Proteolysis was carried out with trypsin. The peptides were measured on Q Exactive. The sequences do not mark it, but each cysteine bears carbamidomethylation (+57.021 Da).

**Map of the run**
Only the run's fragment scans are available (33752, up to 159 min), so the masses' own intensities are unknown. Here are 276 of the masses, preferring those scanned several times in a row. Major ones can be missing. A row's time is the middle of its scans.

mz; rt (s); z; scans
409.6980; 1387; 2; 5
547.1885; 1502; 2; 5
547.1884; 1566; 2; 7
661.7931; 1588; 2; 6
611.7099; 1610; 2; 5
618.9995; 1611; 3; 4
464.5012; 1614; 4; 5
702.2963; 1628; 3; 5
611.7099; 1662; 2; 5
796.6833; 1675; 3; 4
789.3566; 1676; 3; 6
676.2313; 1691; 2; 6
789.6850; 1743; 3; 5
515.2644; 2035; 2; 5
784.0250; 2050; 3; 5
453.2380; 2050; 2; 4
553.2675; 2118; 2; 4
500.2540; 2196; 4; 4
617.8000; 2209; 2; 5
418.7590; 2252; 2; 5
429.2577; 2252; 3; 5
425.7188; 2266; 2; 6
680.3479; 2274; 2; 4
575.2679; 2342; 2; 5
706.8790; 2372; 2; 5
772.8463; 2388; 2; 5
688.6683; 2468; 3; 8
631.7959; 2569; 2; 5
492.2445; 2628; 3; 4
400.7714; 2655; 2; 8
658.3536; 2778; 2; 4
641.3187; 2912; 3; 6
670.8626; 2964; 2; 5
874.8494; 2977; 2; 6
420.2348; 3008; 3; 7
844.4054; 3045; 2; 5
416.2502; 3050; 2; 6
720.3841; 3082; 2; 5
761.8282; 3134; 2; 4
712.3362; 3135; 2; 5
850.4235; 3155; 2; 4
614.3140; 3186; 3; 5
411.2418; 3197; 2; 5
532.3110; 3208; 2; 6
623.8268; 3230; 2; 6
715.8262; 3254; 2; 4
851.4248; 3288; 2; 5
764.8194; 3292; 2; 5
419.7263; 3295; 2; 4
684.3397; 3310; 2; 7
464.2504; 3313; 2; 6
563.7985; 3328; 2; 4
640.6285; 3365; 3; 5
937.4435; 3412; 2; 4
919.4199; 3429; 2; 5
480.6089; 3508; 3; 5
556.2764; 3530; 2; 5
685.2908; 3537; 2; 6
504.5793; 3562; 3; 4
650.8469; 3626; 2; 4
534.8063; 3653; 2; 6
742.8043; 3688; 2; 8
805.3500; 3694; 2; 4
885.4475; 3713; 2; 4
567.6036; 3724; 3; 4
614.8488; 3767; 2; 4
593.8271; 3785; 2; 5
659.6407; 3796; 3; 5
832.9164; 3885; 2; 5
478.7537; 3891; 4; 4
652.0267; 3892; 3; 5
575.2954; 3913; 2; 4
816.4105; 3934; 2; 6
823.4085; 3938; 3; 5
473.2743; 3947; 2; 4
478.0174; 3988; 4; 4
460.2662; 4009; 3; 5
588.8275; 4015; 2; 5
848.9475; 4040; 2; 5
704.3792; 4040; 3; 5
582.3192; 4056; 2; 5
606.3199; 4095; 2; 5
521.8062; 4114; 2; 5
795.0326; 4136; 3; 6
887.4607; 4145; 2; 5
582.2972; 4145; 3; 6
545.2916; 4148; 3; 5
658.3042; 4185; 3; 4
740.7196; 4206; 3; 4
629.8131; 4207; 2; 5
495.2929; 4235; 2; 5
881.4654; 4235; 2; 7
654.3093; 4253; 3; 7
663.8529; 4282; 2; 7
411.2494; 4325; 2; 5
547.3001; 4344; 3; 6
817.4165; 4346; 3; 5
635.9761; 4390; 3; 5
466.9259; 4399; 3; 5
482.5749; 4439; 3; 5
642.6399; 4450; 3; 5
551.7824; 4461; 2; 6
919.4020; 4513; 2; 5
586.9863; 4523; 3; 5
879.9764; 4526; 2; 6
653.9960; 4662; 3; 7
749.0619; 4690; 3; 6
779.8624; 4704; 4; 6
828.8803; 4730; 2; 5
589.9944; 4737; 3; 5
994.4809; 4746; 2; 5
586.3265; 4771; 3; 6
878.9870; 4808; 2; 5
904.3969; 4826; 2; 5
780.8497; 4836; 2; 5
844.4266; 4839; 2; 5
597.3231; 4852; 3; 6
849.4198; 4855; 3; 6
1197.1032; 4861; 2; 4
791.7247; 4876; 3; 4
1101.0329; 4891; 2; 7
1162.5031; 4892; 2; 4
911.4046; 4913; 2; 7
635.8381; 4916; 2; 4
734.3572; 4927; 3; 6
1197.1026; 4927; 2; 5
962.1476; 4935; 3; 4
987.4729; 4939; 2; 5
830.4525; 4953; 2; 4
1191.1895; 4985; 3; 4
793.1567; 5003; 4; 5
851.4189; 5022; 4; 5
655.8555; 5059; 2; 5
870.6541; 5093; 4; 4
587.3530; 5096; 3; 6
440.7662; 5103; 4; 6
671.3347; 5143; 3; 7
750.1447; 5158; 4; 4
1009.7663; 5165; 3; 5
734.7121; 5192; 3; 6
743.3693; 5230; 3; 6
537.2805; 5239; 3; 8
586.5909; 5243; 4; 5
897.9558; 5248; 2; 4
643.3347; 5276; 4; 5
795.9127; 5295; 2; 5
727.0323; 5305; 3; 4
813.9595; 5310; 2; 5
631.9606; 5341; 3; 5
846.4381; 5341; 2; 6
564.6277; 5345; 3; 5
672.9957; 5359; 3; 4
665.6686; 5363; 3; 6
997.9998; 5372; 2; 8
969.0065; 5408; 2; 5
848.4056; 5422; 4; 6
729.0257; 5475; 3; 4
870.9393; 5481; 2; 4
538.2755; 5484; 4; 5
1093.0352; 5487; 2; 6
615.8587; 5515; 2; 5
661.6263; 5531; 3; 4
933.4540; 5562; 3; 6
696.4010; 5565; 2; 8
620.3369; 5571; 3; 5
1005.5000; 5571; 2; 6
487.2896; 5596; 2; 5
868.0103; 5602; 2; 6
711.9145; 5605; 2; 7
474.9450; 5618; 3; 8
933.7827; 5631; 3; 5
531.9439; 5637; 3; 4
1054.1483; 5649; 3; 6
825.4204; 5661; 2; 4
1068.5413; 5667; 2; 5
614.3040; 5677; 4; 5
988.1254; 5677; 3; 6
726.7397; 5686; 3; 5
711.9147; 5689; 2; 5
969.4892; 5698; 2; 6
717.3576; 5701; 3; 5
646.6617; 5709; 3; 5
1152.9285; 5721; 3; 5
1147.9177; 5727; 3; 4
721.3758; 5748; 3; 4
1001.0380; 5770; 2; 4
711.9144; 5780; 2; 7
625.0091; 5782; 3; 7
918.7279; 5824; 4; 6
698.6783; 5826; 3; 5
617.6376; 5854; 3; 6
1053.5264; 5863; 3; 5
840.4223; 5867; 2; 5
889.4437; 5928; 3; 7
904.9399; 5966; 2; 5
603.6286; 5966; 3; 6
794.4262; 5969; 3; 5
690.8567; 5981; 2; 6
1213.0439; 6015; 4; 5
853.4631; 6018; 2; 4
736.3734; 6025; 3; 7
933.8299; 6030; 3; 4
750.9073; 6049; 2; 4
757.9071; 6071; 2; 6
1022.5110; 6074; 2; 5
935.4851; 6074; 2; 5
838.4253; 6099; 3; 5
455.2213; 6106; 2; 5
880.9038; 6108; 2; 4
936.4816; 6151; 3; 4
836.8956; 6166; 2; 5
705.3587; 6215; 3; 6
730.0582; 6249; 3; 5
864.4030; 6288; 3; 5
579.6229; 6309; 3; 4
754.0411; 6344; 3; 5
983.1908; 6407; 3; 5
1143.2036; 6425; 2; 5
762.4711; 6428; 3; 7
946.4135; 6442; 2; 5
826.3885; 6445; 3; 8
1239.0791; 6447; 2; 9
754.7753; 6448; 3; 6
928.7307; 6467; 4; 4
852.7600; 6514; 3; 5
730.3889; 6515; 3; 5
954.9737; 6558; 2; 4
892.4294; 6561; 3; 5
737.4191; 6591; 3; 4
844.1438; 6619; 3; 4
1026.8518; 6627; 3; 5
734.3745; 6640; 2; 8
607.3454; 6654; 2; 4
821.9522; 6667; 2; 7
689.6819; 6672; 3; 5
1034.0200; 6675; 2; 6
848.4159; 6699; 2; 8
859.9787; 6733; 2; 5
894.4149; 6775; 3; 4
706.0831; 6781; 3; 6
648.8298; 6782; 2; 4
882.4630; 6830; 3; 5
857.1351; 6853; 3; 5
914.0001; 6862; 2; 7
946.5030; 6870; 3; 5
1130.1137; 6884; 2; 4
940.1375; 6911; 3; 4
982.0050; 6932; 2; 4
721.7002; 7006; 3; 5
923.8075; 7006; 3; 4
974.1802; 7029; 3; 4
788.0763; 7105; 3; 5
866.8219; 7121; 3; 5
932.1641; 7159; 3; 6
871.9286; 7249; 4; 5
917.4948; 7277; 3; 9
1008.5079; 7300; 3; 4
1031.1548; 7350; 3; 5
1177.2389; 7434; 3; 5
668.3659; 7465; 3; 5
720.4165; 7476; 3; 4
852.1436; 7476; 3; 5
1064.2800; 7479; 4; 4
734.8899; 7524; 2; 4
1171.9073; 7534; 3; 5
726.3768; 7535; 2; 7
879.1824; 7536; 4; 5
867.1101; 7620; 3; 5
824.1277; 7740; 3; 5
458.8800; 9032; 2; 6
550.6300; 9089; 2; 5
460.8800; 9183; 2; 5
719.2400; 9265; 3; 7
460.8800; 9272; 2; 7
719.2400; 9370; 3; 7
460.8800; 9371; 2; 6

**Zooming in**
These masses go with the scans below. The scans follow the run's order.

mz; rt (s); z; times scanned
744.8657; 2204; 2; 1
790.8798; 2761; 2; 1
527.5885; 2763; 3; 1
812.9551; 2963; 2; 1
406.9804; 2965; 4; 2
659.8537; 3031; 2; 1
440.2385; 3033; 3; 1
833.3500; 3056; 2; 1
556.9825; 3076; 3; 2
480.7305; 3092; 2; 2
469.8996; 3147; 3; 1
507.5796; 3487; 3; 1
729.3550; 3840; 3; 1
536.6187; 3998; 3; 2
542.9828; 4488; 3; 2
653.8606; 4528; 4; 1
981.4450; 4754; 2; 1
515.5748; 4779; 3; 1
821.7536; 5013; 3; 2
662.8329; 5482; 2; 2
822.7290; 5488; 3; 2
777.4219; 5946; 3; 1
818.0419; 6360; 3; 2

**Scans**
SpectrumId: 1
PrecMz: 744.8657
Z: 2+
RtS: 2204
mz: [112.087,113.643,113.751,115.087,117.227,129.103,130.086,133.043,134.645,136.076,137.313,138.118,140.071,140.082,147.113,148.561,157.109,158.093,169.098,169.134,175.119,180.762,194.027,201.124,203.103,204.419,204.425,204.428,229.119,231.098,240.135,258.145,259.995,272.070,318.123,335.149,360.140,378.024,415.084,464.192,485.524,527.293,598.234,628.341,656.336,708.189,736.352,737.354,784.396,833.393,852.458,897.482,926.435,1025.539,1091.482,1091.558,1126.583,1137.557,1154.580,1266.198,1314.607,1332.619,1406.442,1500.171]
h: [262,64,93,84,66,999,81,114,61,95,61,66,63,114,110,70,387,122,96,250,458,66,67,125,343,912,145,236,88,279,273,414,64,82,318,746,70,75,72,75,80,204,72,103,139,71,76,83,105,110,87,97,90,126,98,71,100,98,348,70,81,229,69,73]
Matches:
1) RQIEEQLQECR (very strong)
What each peak is: 335.149 (y2+), 175.119 (y1+), 157.109 (y1-H2O+), 1154.580 (b9+), 318.123 (y2-NH3+), 112.087 (R-NH3 immonium), 1332.619 (y10+), 527.293 (b4+), 656.336 (b5+), 1025.539 (b8+), 158.093 (y1-NH3+), 133.043 (C(cam) immonium), 833.393 (y6+), 784.396 (b6+), 628.341 (a5+), 1126.583 (a9+), 1091.482 (y8+), 1137.557 (b9-NH3+), 897.482 (b7+), 1314.607 (b10+), 736.352 (p-NH3++), 464.192 (y3+)

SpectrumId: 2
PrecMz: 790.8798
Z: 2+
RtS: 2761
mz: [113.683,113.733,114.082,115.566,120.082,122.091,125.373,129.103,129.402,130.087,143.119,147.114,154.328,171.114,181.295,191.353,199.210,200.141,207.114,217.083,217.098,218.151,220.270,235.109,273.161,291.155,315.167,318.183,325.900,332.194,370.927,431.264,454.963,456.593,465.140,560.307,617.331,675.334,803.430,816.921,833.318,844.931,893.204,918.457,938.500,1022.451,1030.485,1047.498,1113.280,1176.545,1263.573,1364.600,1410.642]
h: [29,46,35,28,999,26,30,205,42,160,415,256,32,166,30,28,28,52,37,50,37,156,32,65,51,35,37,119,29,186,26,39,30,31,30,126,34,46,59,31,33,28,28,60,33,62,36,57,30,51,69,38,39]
Matches:
1) GIFSEEDKDEVNAK (very strong)
What each peak is: 120.082 (F immonium), 143.119 (a2+), 147.114 (y1+), 129.103 (y1-H2O+), 332.194 (y3+), 171.114 (b2+), 130.087 (y1-NH3+), 218.151 (y2+), 560.307 (y5+), 318.183 (b3+), 1263.573 (y11+), 235.109 (internal FS), 918.457 (y8+), 803.430 (y7+), 1047.498 (y9+), 200.141 (y2-H2O+), 1176.545 (y10+), 217.083 (internal SE), 675.334 (y6+), 431.264 (y4+), 1410.642 (y12+), 217.098 (internal FS-H2O), 207.114 (internal FS-CO), 315.167 (y3-NH3+)

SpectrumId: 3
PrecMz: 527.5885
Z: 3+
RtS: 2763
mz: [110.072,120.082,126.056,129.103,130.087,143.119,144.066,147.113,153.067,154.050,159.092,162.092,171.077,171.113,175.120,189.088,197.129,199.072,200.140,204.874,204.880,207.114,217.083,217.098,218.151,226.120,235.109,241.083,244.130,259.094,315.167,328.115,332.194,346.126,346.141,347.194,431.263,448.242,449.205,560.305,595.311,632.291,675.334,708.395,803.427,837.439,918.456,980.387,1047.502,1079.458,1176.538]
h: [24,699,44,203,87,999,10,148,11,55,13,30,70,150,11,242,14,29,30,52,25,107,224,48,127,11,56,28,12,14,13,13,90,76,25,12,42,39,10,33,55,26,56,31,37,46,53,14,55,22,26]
The same neutral mass as scan 2, at another charge and at about the same time. Recurring here: that scan's y3+, y4+, y5+, y6+, y7+, y8+, y9+ and y10+.
Matches:
1) GIFSEEDKDEVNAK (very strong)
What each peak is: 143.119 (a2+), 120.082 (F immonium), 189.088 (internal SE-CO), 217.083 (internal SE), 129.103 (y1-H2O+), 171.113 (b2+), 147.113 (y1+), 218.151 (y2+), 207.114 (internal FS-CO), 332.194 (y3+), 130.087 (y1-NH3+), 346.126 (internal SEE), 675.334 (y6+), 235.109 (internal FS), 1047.502 (y9+), 918.456 (y8+), 217.098 (internal FS-H2O), 431.263 (y4+), 803.427 (y7+), 560.305 (y5+), 200.140 (y2-H2O+), 199.072 (internal SE-H2O), 241.083 (internal EE-H2O), 632.291 (y11++), 1176.538 (y10+), 259.094 (internal EE), 328.115 (internal SEE-H2O), 315.167 (y3-NH3+), 244.130 (internal DK)

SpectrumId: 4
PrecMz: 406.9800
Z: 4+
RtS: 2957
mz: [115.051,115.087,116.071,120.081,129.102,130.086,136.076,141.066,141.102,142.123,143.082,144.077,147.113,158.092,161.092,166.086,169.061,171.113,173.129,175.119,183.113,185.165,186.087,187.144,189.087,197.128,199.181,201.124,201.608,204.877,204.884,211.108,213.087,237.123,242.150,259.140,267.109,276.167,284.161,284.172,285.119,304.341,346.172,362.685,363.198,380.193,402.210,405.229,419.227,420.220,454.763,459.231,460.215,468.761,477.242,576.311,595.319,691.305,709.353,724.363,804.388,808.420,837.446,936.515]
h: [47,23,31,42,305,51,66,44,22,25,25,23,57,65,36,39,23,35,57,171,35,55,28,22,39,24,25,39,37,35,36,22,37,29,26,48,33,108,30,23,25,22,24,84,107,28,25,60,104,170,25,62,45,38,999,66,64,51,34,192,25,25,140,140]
Matches:
1) KSEIHEIVLVGGSTR (very strong)
What each peak is: 477.242 (y5+), 724.363 (b6+), 175.119 (y1+), 420.220 (y4+), 837.446 (b7+), 936.515 (b8+), 276.167 (y2+), 363.198 (y3+), 419.227 (b7++), 362.685 (b6++), 576.311 (y6+), 158.092 (y1-NH3+), 595.319 (b5+), 459.231 (y5-H2O+), 259.140 (y2-NH3+), 115.051 (internal GG), 460.215 (y5-NH3+), 189.087 (internal ST), 468.761 (b8++), 201.608 (y4-H2O++), 161.092 (internal ST-CO), 267.109 (internal HE), 380.193 (internal EIH), 402.210 (y4-H2O+), 346.172 (y3-NH3+)

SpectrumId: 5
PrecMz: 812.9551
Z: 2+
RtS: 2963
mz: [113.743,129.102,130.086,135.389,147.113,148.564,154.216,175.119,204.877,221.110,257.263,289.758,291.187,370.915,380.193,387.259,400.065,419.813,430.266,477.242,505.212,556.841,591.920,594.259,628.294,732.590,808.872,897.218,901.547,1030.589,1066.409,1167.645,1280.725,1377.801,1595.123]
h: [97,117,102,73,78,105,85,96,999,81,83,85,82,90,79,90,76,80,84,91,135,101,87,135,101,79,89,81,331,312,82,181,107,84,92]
Matches:
1) KSEIHEIVLVGGSTR (strong)
What each peak is: 901.547 (y9+), 1030.589 (y10+), 1167.645 (y11+), 1280.725 (y12+), 175.119 (y1+), 477.242 (y5+), 380.193 (internal EIH)

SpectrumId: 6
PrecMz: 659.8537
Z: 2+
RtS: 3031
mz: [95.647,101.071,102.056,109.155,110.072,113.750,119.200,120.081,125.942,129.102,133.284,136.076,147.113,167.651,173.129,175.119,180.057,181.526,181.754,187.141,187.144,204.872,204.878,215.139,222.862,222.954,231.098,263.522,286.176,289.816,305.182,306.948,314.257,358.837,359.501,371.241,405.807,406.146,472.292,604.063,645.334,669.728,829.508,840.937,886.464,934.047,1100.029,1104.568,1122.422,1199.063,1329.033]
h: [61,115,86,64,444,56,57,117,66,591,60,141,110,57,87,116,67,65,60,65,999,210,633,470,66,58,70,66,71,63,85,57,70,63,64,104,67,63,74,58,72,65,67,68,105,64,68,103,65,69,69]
Matches:
1) TIAFTETIHSAK (strong)
What each peak is: 187.144 (a2+), 129.102 (y1-H2O+), 215.139 (b2+), 110.072 (H immonium), 120.081 (F immonium), 147.113 (y1+), 886.464 (y8+), 1104.568 (y10+), 102.056 (E immonium), 305.182 (y3+), 286.176 (b3+)

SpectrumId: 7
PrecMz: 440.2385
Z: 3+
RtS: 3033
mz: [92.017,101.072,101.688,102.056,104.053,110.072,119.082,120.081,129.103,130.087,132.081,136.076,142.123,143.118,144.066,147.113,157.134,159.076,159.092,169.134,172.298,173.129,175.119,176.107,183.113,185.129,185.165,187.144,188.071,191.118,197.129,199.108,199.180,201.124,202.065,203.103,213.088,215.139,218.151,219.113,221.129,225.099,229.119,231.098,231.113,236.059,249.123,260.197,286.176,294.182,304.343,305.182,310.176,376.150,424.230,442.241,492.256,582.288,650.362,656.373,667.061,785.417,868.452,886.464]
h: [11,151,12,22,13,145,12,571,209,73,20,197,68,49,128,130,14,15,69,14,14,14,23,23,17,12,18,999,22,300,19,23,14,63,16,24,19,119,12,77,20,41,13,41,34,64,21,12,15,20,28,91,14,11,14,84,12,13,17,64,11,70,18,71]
The same neutral mass as scan 6, in a different charge state and at about the same time. The peaks in common include scan 6's b2+, b3+, y1+, y3+ and y8+.
Matches:
1) TIAFTETIHSAK (very strong)
What each peak is: 187.144 (a2+), 120.081 (F immonium), 191.118 (internal AF-CO), 129.103 (y1-H2O+), 110.072 (H immonium), 147.113 (y1+), 215.139 (b2+), 305.182 (y3+), 442.241 (y4+), 219.113 (internal AF), 130.087 (y1-NH3+), 886.464 (y8+), 785.417 (y7+), 656.373 (y6+), 201.124 (y2-NH3+), 225.099 (internal HS), 231.098 (internal TE), 231.113 (internal FT-H2O), 203.103 (internal TE-CO), 102.056 (E immonium), 249.123 (internal FT), 221.129 (internal FT-CO), 197.129 (b2-H2O+), 213.088 (internal TE-H2O), 868.452 (y8-H2O+), 286.176 (b3+), 159.076 (internal SA), 157.134 (internal IA-CO), 424.230 (y4-H2O+), 185.129 (internal IA), 218.151 (y2+)

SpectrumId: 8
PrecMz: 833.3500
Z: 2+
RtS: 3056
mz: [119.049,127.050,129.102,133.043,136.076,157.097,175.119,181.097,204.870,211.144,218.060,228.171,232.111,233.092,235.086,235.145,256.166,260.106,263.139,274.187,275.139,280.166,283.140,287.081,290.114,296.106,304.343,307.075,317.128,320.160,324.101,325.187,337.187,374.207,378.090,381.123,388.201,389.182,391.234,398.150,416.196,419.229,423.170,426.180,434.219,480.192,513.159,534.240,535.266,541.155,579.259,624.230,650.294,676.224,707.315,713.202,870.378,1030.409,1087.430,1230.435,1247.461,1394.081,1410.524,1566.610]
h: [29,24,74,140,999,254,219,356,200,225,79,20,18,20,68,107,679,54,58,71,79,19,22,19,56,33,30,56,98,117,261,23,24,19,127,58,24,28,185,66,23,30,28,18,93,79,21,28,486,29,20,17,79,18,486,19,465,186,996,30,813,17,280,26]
Matches:
1) VGVYCGCYGDTCVR (strong)
What each peak is: 136.076 (Y immonium), 1087.430 (y9+), 1247.461 (y10+), 256.166 (b3+), 535.266 (y4+), 707.315 (y6+), 870.378 (y7+), 1410.524 (y11+), 324.101 (internal YC), 157.097 (b2+), 175.119 (y1+), 1030.409 (y8+), 391.234 (a4+), 133.043 (C(cam) immonium), 378.090 (internal CGC), 320.160 (internal GVY), 235.145 (internal VY-CO), 434.219 (y3+), 218.060 (internal CG), 480.192 (internal GVYC), 650.294 (y5+), 129.102 (a2+), 274.187 (y2+), 263.139 (internal VY), 381.123 (internal YCG), 260.106 (internal CV), 296.106 (internal YC-CO), 1230.435 (y10-NH3+), 419.229 (b4+), 541.155 (internal YCGC), 423.170 (internal VYC), 1566.610 (y13+), 228.171 (a3+), 579.259 (b5+), 232.111 (internal CV-CO), 624.230 (y10++)

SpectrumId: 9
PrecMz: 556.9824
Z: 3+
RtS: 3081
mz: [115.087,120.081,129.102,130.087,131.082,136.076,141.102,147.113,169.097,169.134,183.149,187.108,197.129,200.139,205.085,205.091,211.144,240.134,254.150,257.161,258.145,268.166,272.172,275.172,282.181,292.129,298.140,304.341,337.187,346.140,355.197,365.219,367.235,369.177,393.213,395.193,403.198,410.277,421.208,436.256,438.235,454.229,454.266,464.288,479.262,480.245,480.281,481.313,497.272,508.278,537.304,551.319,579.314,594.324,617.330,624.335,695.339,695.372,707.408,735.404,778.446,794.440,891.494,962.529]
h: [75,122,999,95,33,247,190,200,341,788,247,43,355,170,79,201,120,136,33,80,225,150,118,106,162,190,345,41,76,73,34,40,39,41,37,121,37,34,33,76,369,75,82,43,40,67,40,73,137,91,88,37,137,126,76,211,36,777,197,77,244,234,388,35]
Matches:
1) AKPAEPIAPVASVYQK (very strong)
What each peak is: 129.102 (y1-H2O+), 169.134 (internal PV-CO), 695.372 (y6+), 891.494 (y8+), 438.235 (y3+), 197.129 (internal PV), 298.140 (internal PAE), 169.097 (internal PA), 136.076 (Y immonium), 183.149 (internal PI-CO), 778.446 (b8+), 794.440 (y7+), 258.145 (y2-NH3+), 624.335 (y5+), 147.113 (y1+), 707.408 (b7+), 141.102 (internal PA-CO), 292.129 (internal YQ), 200.139 (b2+), 282.181 (internal PIA), 268.166 (internal APV), 497.272 (b5+), 579.314 (internal PAEPIA), 240.134 (b5-H2O++), 594.324 (b6+), 395.193 (internal PAEP), 211.144 (internal PI), 275.172 (y2+), 130.087 (y1-NH3+), 508.278 (internal PAEPI), 537.304 (y4+), 454.266 (internal PVASV), 257.161 (y2-H2O+), 735.404 (y14++), 617.330 (internal PVASVY), 480.245 (b5-NH3+), 187.108 (internal SV), 479.262 (b5-H2O+), 962.529 (y9+), 355.197 (internal PVAS), 421.208 (y3-NH3+)

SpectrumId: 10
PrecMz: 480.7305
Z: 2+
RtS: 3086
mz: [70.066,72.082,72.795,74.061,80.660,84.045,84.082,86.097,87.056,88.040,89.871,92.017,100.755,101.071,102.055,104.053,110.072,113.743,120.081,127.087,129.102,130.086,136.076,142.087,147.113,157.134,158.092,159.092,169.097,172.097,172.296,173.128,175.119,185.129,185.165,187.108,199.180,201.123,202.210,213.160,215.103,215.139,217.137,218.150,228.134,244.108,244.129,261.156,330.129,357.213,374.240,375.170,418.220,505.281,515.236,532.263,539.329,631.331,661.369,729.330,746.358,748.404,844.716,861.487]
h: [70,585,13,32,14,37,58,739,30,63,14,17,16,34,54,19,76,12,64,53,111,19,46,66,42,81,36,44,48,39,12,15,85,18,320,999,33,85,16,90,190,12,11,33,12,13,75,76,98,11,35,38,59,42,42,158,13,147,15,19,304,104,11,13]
Matches:
1) DVDVNGWR (very strong)
What each peak is: 187.108 (a2+), 72.082 (V immonium), 746.358 (y6+), 215.103 (b2+), 532.263 (y4+), 631.331 (y5+), 330.129 (b3+), 175.119 (y1+), 88.040 (a1+), 418.220 (y3+), 159.092 (W immonium), 515.236 (y4-NH3+), 158.092 (y1-NH3+), 87.056 (N immonium), 729.330 (y6-NH3+), 244.108 (internal GW)

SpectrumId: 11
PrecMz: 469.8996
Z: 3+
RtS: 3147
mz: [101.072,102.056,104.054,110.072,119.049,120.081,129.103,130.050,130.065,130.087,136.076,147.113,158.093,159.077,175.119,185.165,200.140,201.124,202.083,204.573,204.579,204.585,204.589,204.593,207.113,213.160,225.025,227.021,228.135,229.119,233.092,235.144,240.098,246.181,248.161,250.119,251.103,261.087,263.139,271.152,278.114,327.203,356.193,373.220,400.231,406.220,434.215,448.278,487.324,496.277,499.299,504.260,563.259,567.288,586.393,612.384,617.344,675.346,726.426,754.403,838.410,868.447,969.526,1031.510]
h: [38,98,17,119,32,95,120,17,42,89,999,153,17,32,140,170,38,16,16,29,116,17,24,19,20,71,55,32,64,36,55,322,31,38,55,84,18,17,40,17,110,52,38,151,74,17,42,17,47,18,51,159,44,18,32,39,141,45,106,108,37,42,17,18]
Matches:
1) YVNYNHIMPTR (very strong)
What each peak is: 136.076 (Y immonium), 235.144 (a2+), 504.260 (y4+), 373.220 (y3+), 617.344 (y5+), 175.119 (y1+), 110.072 (H immonium), 278.114 (internal NY), 754.403 (y6+), 250.119 (internal NY-CO), 868.447 (y7+), 263.139 (b2+), 356.193 (y3-NH3+), 1031.510 (y8+), 104.054 (M immonium), 158.093 (y1-NH3+)
Probably mixed in: RNYEEQVINLK, charge 3, m/z 469.25; its peaks: 147.113 (y1+), 271.152 (b2+), 434.215 (b3+), 487.324 (y4+), 563.259 (b4+), 586.393 (y5+)

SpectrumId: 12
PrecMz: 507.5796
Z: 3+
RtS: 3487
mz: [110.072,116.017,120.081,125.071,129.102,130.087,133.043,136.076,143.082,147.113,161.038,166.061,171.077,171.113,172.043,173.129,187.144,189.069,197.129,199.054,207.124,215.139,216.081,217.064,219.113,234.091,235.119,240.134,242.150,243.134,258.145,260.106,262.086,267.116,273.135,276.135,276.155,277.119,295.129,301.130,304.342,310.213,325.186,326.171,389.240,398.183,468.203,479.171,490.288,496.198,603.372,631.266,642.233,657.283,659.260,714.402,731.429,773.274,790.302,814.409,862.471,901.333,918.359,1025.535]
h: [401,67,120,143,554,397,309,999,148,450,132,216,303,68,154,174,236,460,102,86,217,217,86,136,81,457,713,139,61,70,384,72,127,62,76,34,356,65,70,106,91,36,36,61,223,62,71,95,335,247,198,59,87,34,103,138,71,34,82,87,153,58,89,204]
Matches:
1) CTPHYMQLTLEK (very strong)
What each peak is: 136.076 (Y immonium), 235.119 (internal PH), 129.102 (y1-H2O+), 234.091 (a2+), 147.113 (y1+), 110.072 (H immonium), 130.087 (y1-NH3+), 258.145 (y2-H2O+), 276.155 (y2+), 490.288 (y4+), 133.043 (a1+), 496.198 (b4+), 187.144 (internal LT-CO), 389.240 (y3+), 207.124 (internal PH-CO), 215.139 (internal LT), 1025.535 (y8+), 603.372 (y5+), 862.471 (y7+), 714.402 (y6-NH3+), 262.086 (b2+), 301.130 (internal HY), 659.260 (b5+), 197.129 (internal LT-H2O), 918.359 (b7+), 790.302 (b6+), 273.135 (internal HY-CO), 260.106 (internal MQ), 731.429 (y6+), 468.203 (a4+), 243.134 (internal LE), 398.183 (internal PHY), 242.150 (internal QL), 631.266 (a5+), 901.333 (b7-NH3+), 657.283 (internal PHYMQ)

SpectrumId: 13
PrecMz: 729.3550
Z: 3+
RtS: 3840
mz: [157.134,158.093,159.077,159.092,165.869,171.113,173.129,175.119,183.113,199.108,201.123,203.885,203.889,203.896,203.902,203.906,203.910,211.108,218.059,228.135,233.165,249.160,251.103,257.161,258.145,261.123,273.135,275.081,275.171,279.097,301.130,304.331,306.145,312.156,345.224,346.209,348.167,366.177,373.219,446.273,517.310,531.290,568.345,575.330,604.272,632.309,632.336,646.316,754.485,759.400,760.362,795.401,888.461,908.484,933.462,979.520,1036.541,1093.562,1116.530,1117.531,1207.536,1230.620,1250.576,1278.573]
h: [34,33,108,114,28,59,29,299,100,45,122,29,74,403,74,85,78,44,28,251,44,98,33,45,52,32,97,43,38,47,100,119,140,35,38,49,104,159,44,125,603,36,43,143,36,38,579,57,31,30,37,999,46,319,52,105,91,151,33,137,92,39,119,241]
Matches:
1) TGFIRPTCCGGAIYDATVAR (very strong)
What each peak is: 795.401 (y7+), 517.310 (y5+), 632.336 (y6+), 908.484 (y8+), 175.119 (y1+), 1278.573 (b12+), 1093.562 (y11+), 575.330 (b5+), 306.145 (b3+), 446.273 (y4+), 201.123 (internal TV), 1250.576 (a12+), 159.077 (b2+), 979.520 (y9+), 183.113 (internal TV-H2O), 1207.536 (b11+), 1036.541 (y10+), 171.113 (internal VA), 933.462 (b8+), 279.097 (internal YD), 199.108 (internal PT), 275.081 (internal CGG), 345.224 (y3+), 604.272 (b11++), 251.103 (internal YD-CO), 158.093 (y1-NH3+), 173.129 (internal TV-CO), 218.059 (internal CG)

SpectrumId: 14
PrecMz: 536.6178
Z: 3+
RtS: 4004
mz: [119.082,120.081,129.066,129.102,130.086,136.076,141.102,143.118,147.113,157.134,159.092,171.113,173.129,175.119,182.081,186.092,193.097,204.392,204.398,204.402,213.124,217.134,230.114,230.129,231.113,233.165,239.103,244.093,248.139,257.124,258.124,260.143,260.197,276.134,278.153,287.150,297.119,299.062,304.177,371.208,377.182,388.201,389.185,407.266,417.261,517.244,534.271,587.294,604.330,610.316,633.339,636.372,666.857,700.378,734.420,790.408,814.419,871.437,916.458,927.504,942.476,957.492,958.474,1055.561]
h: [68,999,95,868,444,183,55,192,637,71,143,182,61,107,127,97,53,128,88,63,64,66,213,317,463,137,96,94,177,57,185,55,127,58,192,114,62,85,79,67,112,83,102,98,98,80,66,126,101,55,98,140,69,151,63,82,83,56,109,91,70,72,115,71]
Matches:
1) QFLFRPADVQQMK (very strong)
What each peak is: 120.081 (F immonium), 129.102 (y1-H2O+), 147.113 (y1+), 130.086 (y1-NH3+), 278.153 (y2+), 258.124 (b2-H2O+), 248.139 (a2+), 958.474 (b8-NH3+), 916.458 (y8+), 389.185 (y3-NH3+), 417.261 (internal LFR), 633.339 (y5+), 388.201 (y3-H2O+), 517.244 (y4-NH3+), 957.492 (b8-H2O+), 666.857 (y11++), 371.208 (b3-H2O+), 534.271 (y4+), 276.134 (b2+), 260.143 (y2-H2O+), 610.316 (y10++)

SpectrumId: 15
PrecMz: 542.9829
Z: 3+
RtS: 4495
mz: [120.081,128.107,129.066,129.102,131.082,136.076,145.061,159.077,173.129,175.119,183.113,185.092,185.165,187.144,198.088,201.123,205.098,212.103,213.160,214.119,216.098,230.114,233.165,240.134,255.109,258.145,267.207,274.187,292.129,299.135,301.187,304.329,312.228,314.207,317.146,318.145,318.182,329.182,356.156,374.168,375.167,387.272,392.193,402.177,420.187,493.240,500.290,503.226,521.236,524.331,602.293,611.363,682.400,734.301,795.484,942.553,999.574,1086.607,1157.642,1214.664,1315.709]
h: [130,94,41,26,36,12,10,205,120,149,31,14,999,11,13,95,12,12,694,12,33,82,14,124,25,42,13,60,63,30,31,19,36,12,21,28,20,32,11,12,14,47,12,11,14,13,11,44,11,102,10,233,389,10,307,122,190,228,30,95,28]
Matches:
1) VLVTGASGFLASHIVR (very strong)
What each peak is: 185.165 (a2+), 213.160 (b2+), 682.400 (y6+), 795.484 (y7+), 611.363 (y5+), 1086.607 (y10+), 159.077 (internal TG), 999.574 (y9+), 175.119 (y1+), 120.081 (F immonium), 240.134 (internal VTG-H2O), 942.553 (y8+), 173.129 (internal VT-CO), 524.331 (y4+), 201.123 (internal VT), 1214.664 (y12+), 230.114 (internal TGA), 292.129 (internal SGF), 274.187 (y2+), 387.272 (y3+), 258.145 (internal VTG), 129.066 (internal GA), 312.228 (b3+), 131.082 (internal TG-CO), 216.098 (internal GAS), 329.182 (internal VTGA), 183.113 (internal VT-H2O), 1157.642 (y11+), 1315.709 (y13+), 317.146 (internal TGAS), 318.182 (internal GFL), 198.088 (internal GAS-H2O), 205.098 (internal GF), 314.207 (internal LVT), 212.103 (internal TGA-H2O), 500.290 (y9++), 145.061 (internal SG)

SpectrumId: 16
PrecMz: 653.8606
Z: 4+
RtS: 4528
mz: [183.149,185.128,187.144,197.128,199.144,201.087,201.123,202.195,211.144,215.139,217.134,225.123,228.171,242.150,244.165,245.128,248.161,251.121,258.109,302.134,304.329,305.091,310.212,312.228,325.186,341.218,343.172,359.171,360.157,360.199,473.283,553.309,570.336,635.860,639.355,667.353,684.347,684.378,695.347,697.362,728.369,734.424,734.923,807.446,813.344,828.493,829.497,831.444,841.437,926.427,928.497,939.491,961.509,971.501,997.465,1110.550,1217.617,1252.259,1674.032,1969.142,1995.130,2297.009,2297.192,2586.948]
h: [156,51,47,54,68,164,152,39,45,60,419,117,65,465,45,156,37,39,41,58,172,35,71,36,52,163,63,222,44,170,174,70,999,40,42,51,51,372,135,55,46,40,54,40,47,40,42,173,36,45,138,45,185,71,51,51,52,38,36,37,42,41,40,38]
Matches:
1) LQVKPEEHPVLLTEAPFNPIANR (very strong)
What each peak is: 570.336 (y5+), 242.150 (b2+), 217.134 (internal PF-CO), 684.378 (y6+), 359.171 (internal PFN), 961.509 (b8+), 473.283 (y4+), 831.444 (y7+), 360.199 (y3+), 201.087 (internal EA), 341.218 (b3+), 245.128 (internal PF), 183.149 (internal PI-CO), 928.497 (y8+), 225.123 (b2-NH3+), 310.212 (internal PVL), 553.309 (y5-NH3+), 228.171 (internal VK), 343.172 (y3-NH3+), 215.139 (internal LT), 302.134 (internal TEA), 197.128 (internal PV), 325.186 (internal NPI), 667.353 (y6-NH3+), 185.128 (internal IA), 187.144 (internal LT-CO), 211.144 (internal PI), 807.446 (b14++), 635.860 (b11++)

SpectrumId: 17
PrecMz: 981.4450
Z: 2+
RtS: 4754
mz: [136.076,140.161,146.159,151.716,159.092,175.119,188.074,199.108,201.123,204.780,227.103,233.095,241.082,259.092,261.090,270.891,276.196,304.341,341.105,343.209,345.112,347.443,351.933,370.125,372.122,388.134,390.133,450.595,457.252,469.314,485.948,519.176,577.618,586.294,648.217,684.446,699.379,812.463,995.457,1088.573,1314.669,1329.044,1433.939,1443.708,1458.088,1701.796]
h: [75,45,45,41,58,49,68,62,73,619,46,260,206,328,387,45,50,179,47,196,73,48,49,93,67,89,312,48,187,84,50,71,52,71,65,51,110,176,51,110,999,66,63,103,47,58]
Matches:
1) MEEEEPEFELLENPAR (very strong)
What each peak is: 1314.669 (y11+), 261.090 (b2+), 259.092 (internal EE), 390.133 (b3+), 233.095 (a2+), 241.082 (internal EE-H2O), 343.209 (y3+), 457.252 (y4+), 812.463 (y7+), 699.379 (y6+), 1088.573 (y9+), 1443.708 (y12+), 370.125 (internal EEE-H2O), 388.134 (internal EEE), 519.176 (b4+), 586.294 (y5+), 372.122 (b3-H2O+), 648.217 (b5+), 199.108 (internal EP-CO), 1701.796 (y14+), 175.119 (y1+), 227.103 (internal EP)

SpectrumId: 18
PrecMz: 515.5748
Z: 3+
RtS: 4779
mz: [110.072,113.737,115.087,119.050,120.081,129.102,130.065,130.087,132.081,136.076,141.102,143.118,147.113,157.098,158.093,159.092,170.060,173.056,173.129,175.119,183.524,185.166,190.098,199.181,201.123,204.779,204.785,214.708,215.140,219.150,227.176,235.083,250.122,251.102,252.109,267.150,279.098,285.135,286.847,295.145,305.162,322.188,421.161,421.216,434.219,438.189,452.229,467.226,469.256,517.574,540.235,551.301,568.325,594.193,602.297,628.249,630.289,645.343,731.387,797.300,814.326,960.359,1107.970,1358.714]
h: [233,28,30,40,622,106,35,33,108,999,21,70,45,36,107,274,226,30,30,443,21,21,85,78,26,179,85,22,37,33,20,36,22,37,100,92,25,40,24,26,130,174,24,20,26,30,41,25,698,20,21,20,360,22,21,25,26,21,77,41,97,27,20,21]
Matches:
1) WNHFNDYVFFR (very strong)
What each peak is: 136.076 (Y immonium), 469.256 (y3+), 120.081 (F immonium), 175.119 (y1+), 568.325 (y4+), 159.092 (W immonium), 110.072 (H immonium), 322.188 (y2+), 305.162 (y2-NH3+), 158.093 (y1-NH3+), 252.109 (internal NH), 814.326 (b6+), 267.150 (internal FF-CO), 731.387 (y5+), 797.300 (b6-NH3+), 452.229 (y3-NH3+), 285.135 (internal HF), 251.102 (internal DY-CO), 438.189 (b3+), 960.359 (b7-NH3+), 295.145 (internal FF), 279.098 (internal DY), 421.161 (b3-NH3+), 551.301 (y4-NH3+)

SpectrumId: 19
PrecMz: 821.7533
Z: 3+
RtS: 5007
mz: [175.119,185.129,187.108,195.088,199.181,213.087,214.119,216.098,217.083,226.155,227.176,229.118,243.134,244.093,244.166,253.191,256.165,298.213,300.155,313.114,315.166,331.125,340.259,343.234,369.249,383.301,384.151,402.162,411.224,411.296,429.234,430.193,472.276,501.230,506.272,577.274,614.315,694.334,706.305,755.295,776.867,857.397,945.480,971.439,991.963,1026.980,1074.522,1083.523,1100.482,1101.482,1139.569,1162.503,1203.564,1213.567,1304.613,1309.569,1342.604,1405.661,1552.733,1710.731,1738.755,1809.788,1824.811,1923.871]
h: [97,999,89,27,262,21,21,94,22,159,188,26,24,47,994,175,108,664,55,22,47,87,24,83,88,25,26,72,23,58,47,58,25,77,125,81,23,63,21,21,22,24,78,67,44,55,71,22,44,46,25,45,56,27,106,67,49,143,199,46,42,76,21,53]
Matches:
1) ALLLADTNVFTTEEGMREEVPK (moderate)
What each peak is: 185.129 (b2+), 244.166 (y2+), 298.213 (b3+), 199.181 (internal LL-CO), 1552.733 (y13+), 227.176 (internal LL), 226.155 (y2-H2O+), 1405.661 (y12+), 1304.613 (y11+), 216.098 (internal TN), 331.125 (internal DTN), 343.234 (y3+), 945.480 (y8+), 402.162 (internal ADTN), 1074.522 (y9+), 694.334 (y12-H2O++), 430.193 (internal DTNV), 411.296 (b4+), 1203.564 (y10+), 300.155 (internal LAD), 1026.980 (y18++), 315.166 (internal TNV), 229.118 (internal EV), 472.276 (y4+), 383.301 (a4+), 340.259 (internal LLL), 1083.523 (y19++), 776.867 (y13++), 217.083 (internal DT), 313.114 (internal DTN-H2O), 214.119 (internal NV)

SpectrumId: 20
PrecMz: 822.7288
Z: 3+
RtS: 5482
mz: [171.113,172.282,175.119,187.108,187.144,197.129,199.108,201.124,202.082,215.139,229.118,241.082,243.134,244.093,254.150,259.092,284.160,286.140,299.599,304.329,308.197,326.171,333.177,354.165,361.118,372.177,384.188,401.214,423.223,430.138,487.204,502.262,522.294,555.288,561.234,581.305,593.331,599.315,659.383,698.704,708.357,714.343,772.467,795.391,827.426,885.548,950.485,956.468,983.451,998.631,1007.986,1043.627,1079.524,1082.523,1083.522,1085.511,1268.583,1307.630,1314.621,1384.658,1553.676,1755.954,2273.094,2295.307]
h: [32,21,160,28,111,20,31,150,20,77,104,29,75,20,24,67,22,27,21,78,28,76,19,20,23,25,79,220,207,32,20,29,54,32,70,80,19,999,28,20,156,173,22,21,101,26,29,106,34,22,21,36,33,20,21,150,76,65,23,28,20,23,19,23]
Matches:
1) IDMNSPPLDVADIEELDPTPER (very strong)
What each peak is: 599.315 (y5+), 401.214 (y3+), 423.223 (internal PPLD), 714.343 (y6+), 175.119 (y1+), 201.124 (a2+), 1085.511 (y9+), 956.468 (y8+), 229.118 (b2+), 827.426 (y7+), 581.305 (y5-H2O+), 384.188 (y3-NH3+), 215.139 (internal IE-CO), 1268.583 (b12+), 326.171 (internal PLD), 243.134 (internal IE), 561.234 (b5+), 259.092 (internal EE), 522.294 (internal PPLDV), 983.451 (b9+), 171.113 (internal VA), 199.108 (internal PT), 502.262 (y4+), 241.082 (internal EE-H2O), 1384.658 (y12+), 308.197 (internal PPL), 286.140 (internal DVA), 372.177 (internal IEE), 361.118 (internal DMN), 1083.522 (b10+ iso1), 1082.523 (b10+), 202.082 (internal NS), 487.204 (internal DIEE), 354.165 (internal IEE-H2O), 593.331 (internal PPLDVA)

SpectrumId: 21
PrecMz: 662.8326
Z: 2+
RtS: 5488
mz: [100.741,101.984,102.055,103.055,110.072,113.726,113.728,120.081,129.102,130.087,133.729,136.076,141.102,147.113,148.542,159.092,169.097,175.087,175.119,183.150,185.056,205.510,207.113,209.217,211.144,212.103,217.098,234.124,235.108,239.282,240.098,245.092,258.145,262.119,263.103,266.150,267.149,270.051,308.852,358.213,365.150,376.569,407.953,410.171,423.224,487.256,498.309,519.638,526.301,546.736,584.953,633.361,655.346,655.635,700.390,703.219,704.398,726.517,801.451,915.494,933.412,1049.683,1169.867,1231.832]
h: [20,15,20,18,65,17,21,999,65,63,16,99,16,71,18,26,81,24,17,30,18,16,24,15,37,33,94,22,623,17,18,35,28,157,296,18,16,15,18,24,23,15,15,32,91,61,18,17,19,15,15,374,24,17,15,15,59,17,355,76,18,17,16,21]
Matches:
1) DFFNPAPLFEK (very strong)
What each peak is: 120.081 (F immonium), 235.108 (a2+), 633.361 (y5+), 801.451 (y7+), 263.103 (b2+), 262.119 (internal FN), 423.224 (y3+), 169.097 (internal PA), 915.494 (y8+), 147.113 (y1+), 129.102 (y1-H2O+), 130.087 (y1-NH3+), 487.256 (internal PLFE), 704.398 (y6+), 211.144 (internal PL), 245.092 (b2-H2O+), 212.103 (internal NP), 410.171 (b3+), 183.150 (internal PL-CO), 258.145 (y2-H2O+), 358.213 (internal PLF), 655.346 (internal PAPLFE), 234.124 (internal FN-CO), 102.055 (E immonium), 526.301 (internal PAPLF), 266.150 (internal PAP), 141.102 (internal PA-CO)

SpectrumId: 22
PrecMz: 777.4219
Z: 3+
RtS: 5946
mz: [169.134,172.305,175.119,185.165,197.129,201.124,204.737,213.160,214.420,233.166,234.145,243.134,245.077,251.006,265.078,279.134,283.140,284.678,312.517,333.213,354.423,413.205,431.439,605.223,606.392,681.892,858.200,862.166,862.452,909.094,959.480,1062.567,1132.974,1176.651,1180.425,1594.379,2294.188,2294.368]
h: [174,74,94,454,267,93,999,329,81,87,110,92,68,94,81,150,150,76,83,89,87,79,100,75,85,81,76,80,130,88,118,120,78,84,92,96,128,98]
Matches:
1) LVFSETPANPVLSLTDIEAVSK (strong)
What each peak is: 185.165 (a2+), 213.160 (b2+), 283.140 (internal PAN), 862.452 (y8+), 1062.567 (y10+), 959.480 (b9+), 234.145 (y2+), 333.213 (y3+)

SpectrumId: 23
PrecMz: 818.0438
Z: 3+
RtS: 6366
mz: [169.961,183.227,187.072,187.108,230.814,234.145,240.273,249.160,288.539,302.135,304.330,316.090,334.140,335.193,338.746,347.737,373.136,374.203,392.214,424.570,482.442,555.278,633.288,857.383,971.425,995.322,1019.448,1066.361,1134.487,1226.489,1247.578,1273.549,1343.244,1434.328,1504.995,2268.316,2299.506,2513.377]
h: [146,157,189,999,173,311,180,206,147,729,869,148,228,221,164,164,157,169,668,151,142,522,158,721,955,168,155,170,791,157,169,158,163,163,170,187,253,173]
Matches:
1) SVDAGEFIEWAIYNGNMYGTSK (strong)
What each peak is: 187.108 (b2+), 971.425 (y9+), 1134.487 (y10+), 302.135 (b3+), 857.383 (y8+), 392.214 (y4+), 555.278 (y5+), 234.145 (y2+), 334.140 (internal GEF), 335.193 (y3+), 187.072 (internal DA), 374.203 (y4-H2O+), 1247.578 (y11+), 373.136 (internal DAGE)

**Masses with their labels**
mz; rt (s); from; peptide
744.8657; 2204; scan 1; RQIEEQLQECR
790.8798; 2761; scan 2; GIFSEEDKDEVNAK
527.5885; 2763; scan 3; GIFSEEDKDEVNAK
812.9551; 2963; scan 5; KSEIHEIVLVGGSTR
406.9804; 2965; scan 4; KSEIHEIVLVGGSTR
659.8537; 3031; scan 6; TIAFTETIHSAK
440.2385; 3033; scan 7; TIAFTETIHSAK
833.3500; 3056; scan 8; VGVYCGCYGDTCVR
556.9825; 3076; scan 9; AKPAEPIAPVASVYQK
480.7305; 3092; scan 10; DVDVNGWR
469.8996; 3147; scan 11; YVNYNHIMPTR
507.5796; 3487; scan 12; CTPHYMQLTLEK
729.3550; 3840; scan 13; TGFIRPTCCGGAIYDATVAR
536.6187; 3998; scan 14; QFLFRPADVQQMK
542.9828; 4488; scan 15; VLVTGASGFLASHIVR
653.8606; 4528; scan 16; LQVKPEEHPVLLTEAPFNPIANR
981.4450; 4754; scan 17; MEEEEPEFELLENPAR
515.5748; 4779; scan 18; WNHFNDYVFFR
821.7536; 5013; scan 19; ALLLADTNVFTTEEGMREEVPK (uncertain)
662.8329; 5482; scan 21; DFFNPAPLFEK
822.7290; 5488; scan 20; IDMNSPPLDVADIEELDPTPER
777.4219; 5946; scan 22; LVFSETPANPVLSLTDIEAVSK
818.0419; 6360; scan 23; SVDAGEFIEWAIYNGNMYGTSK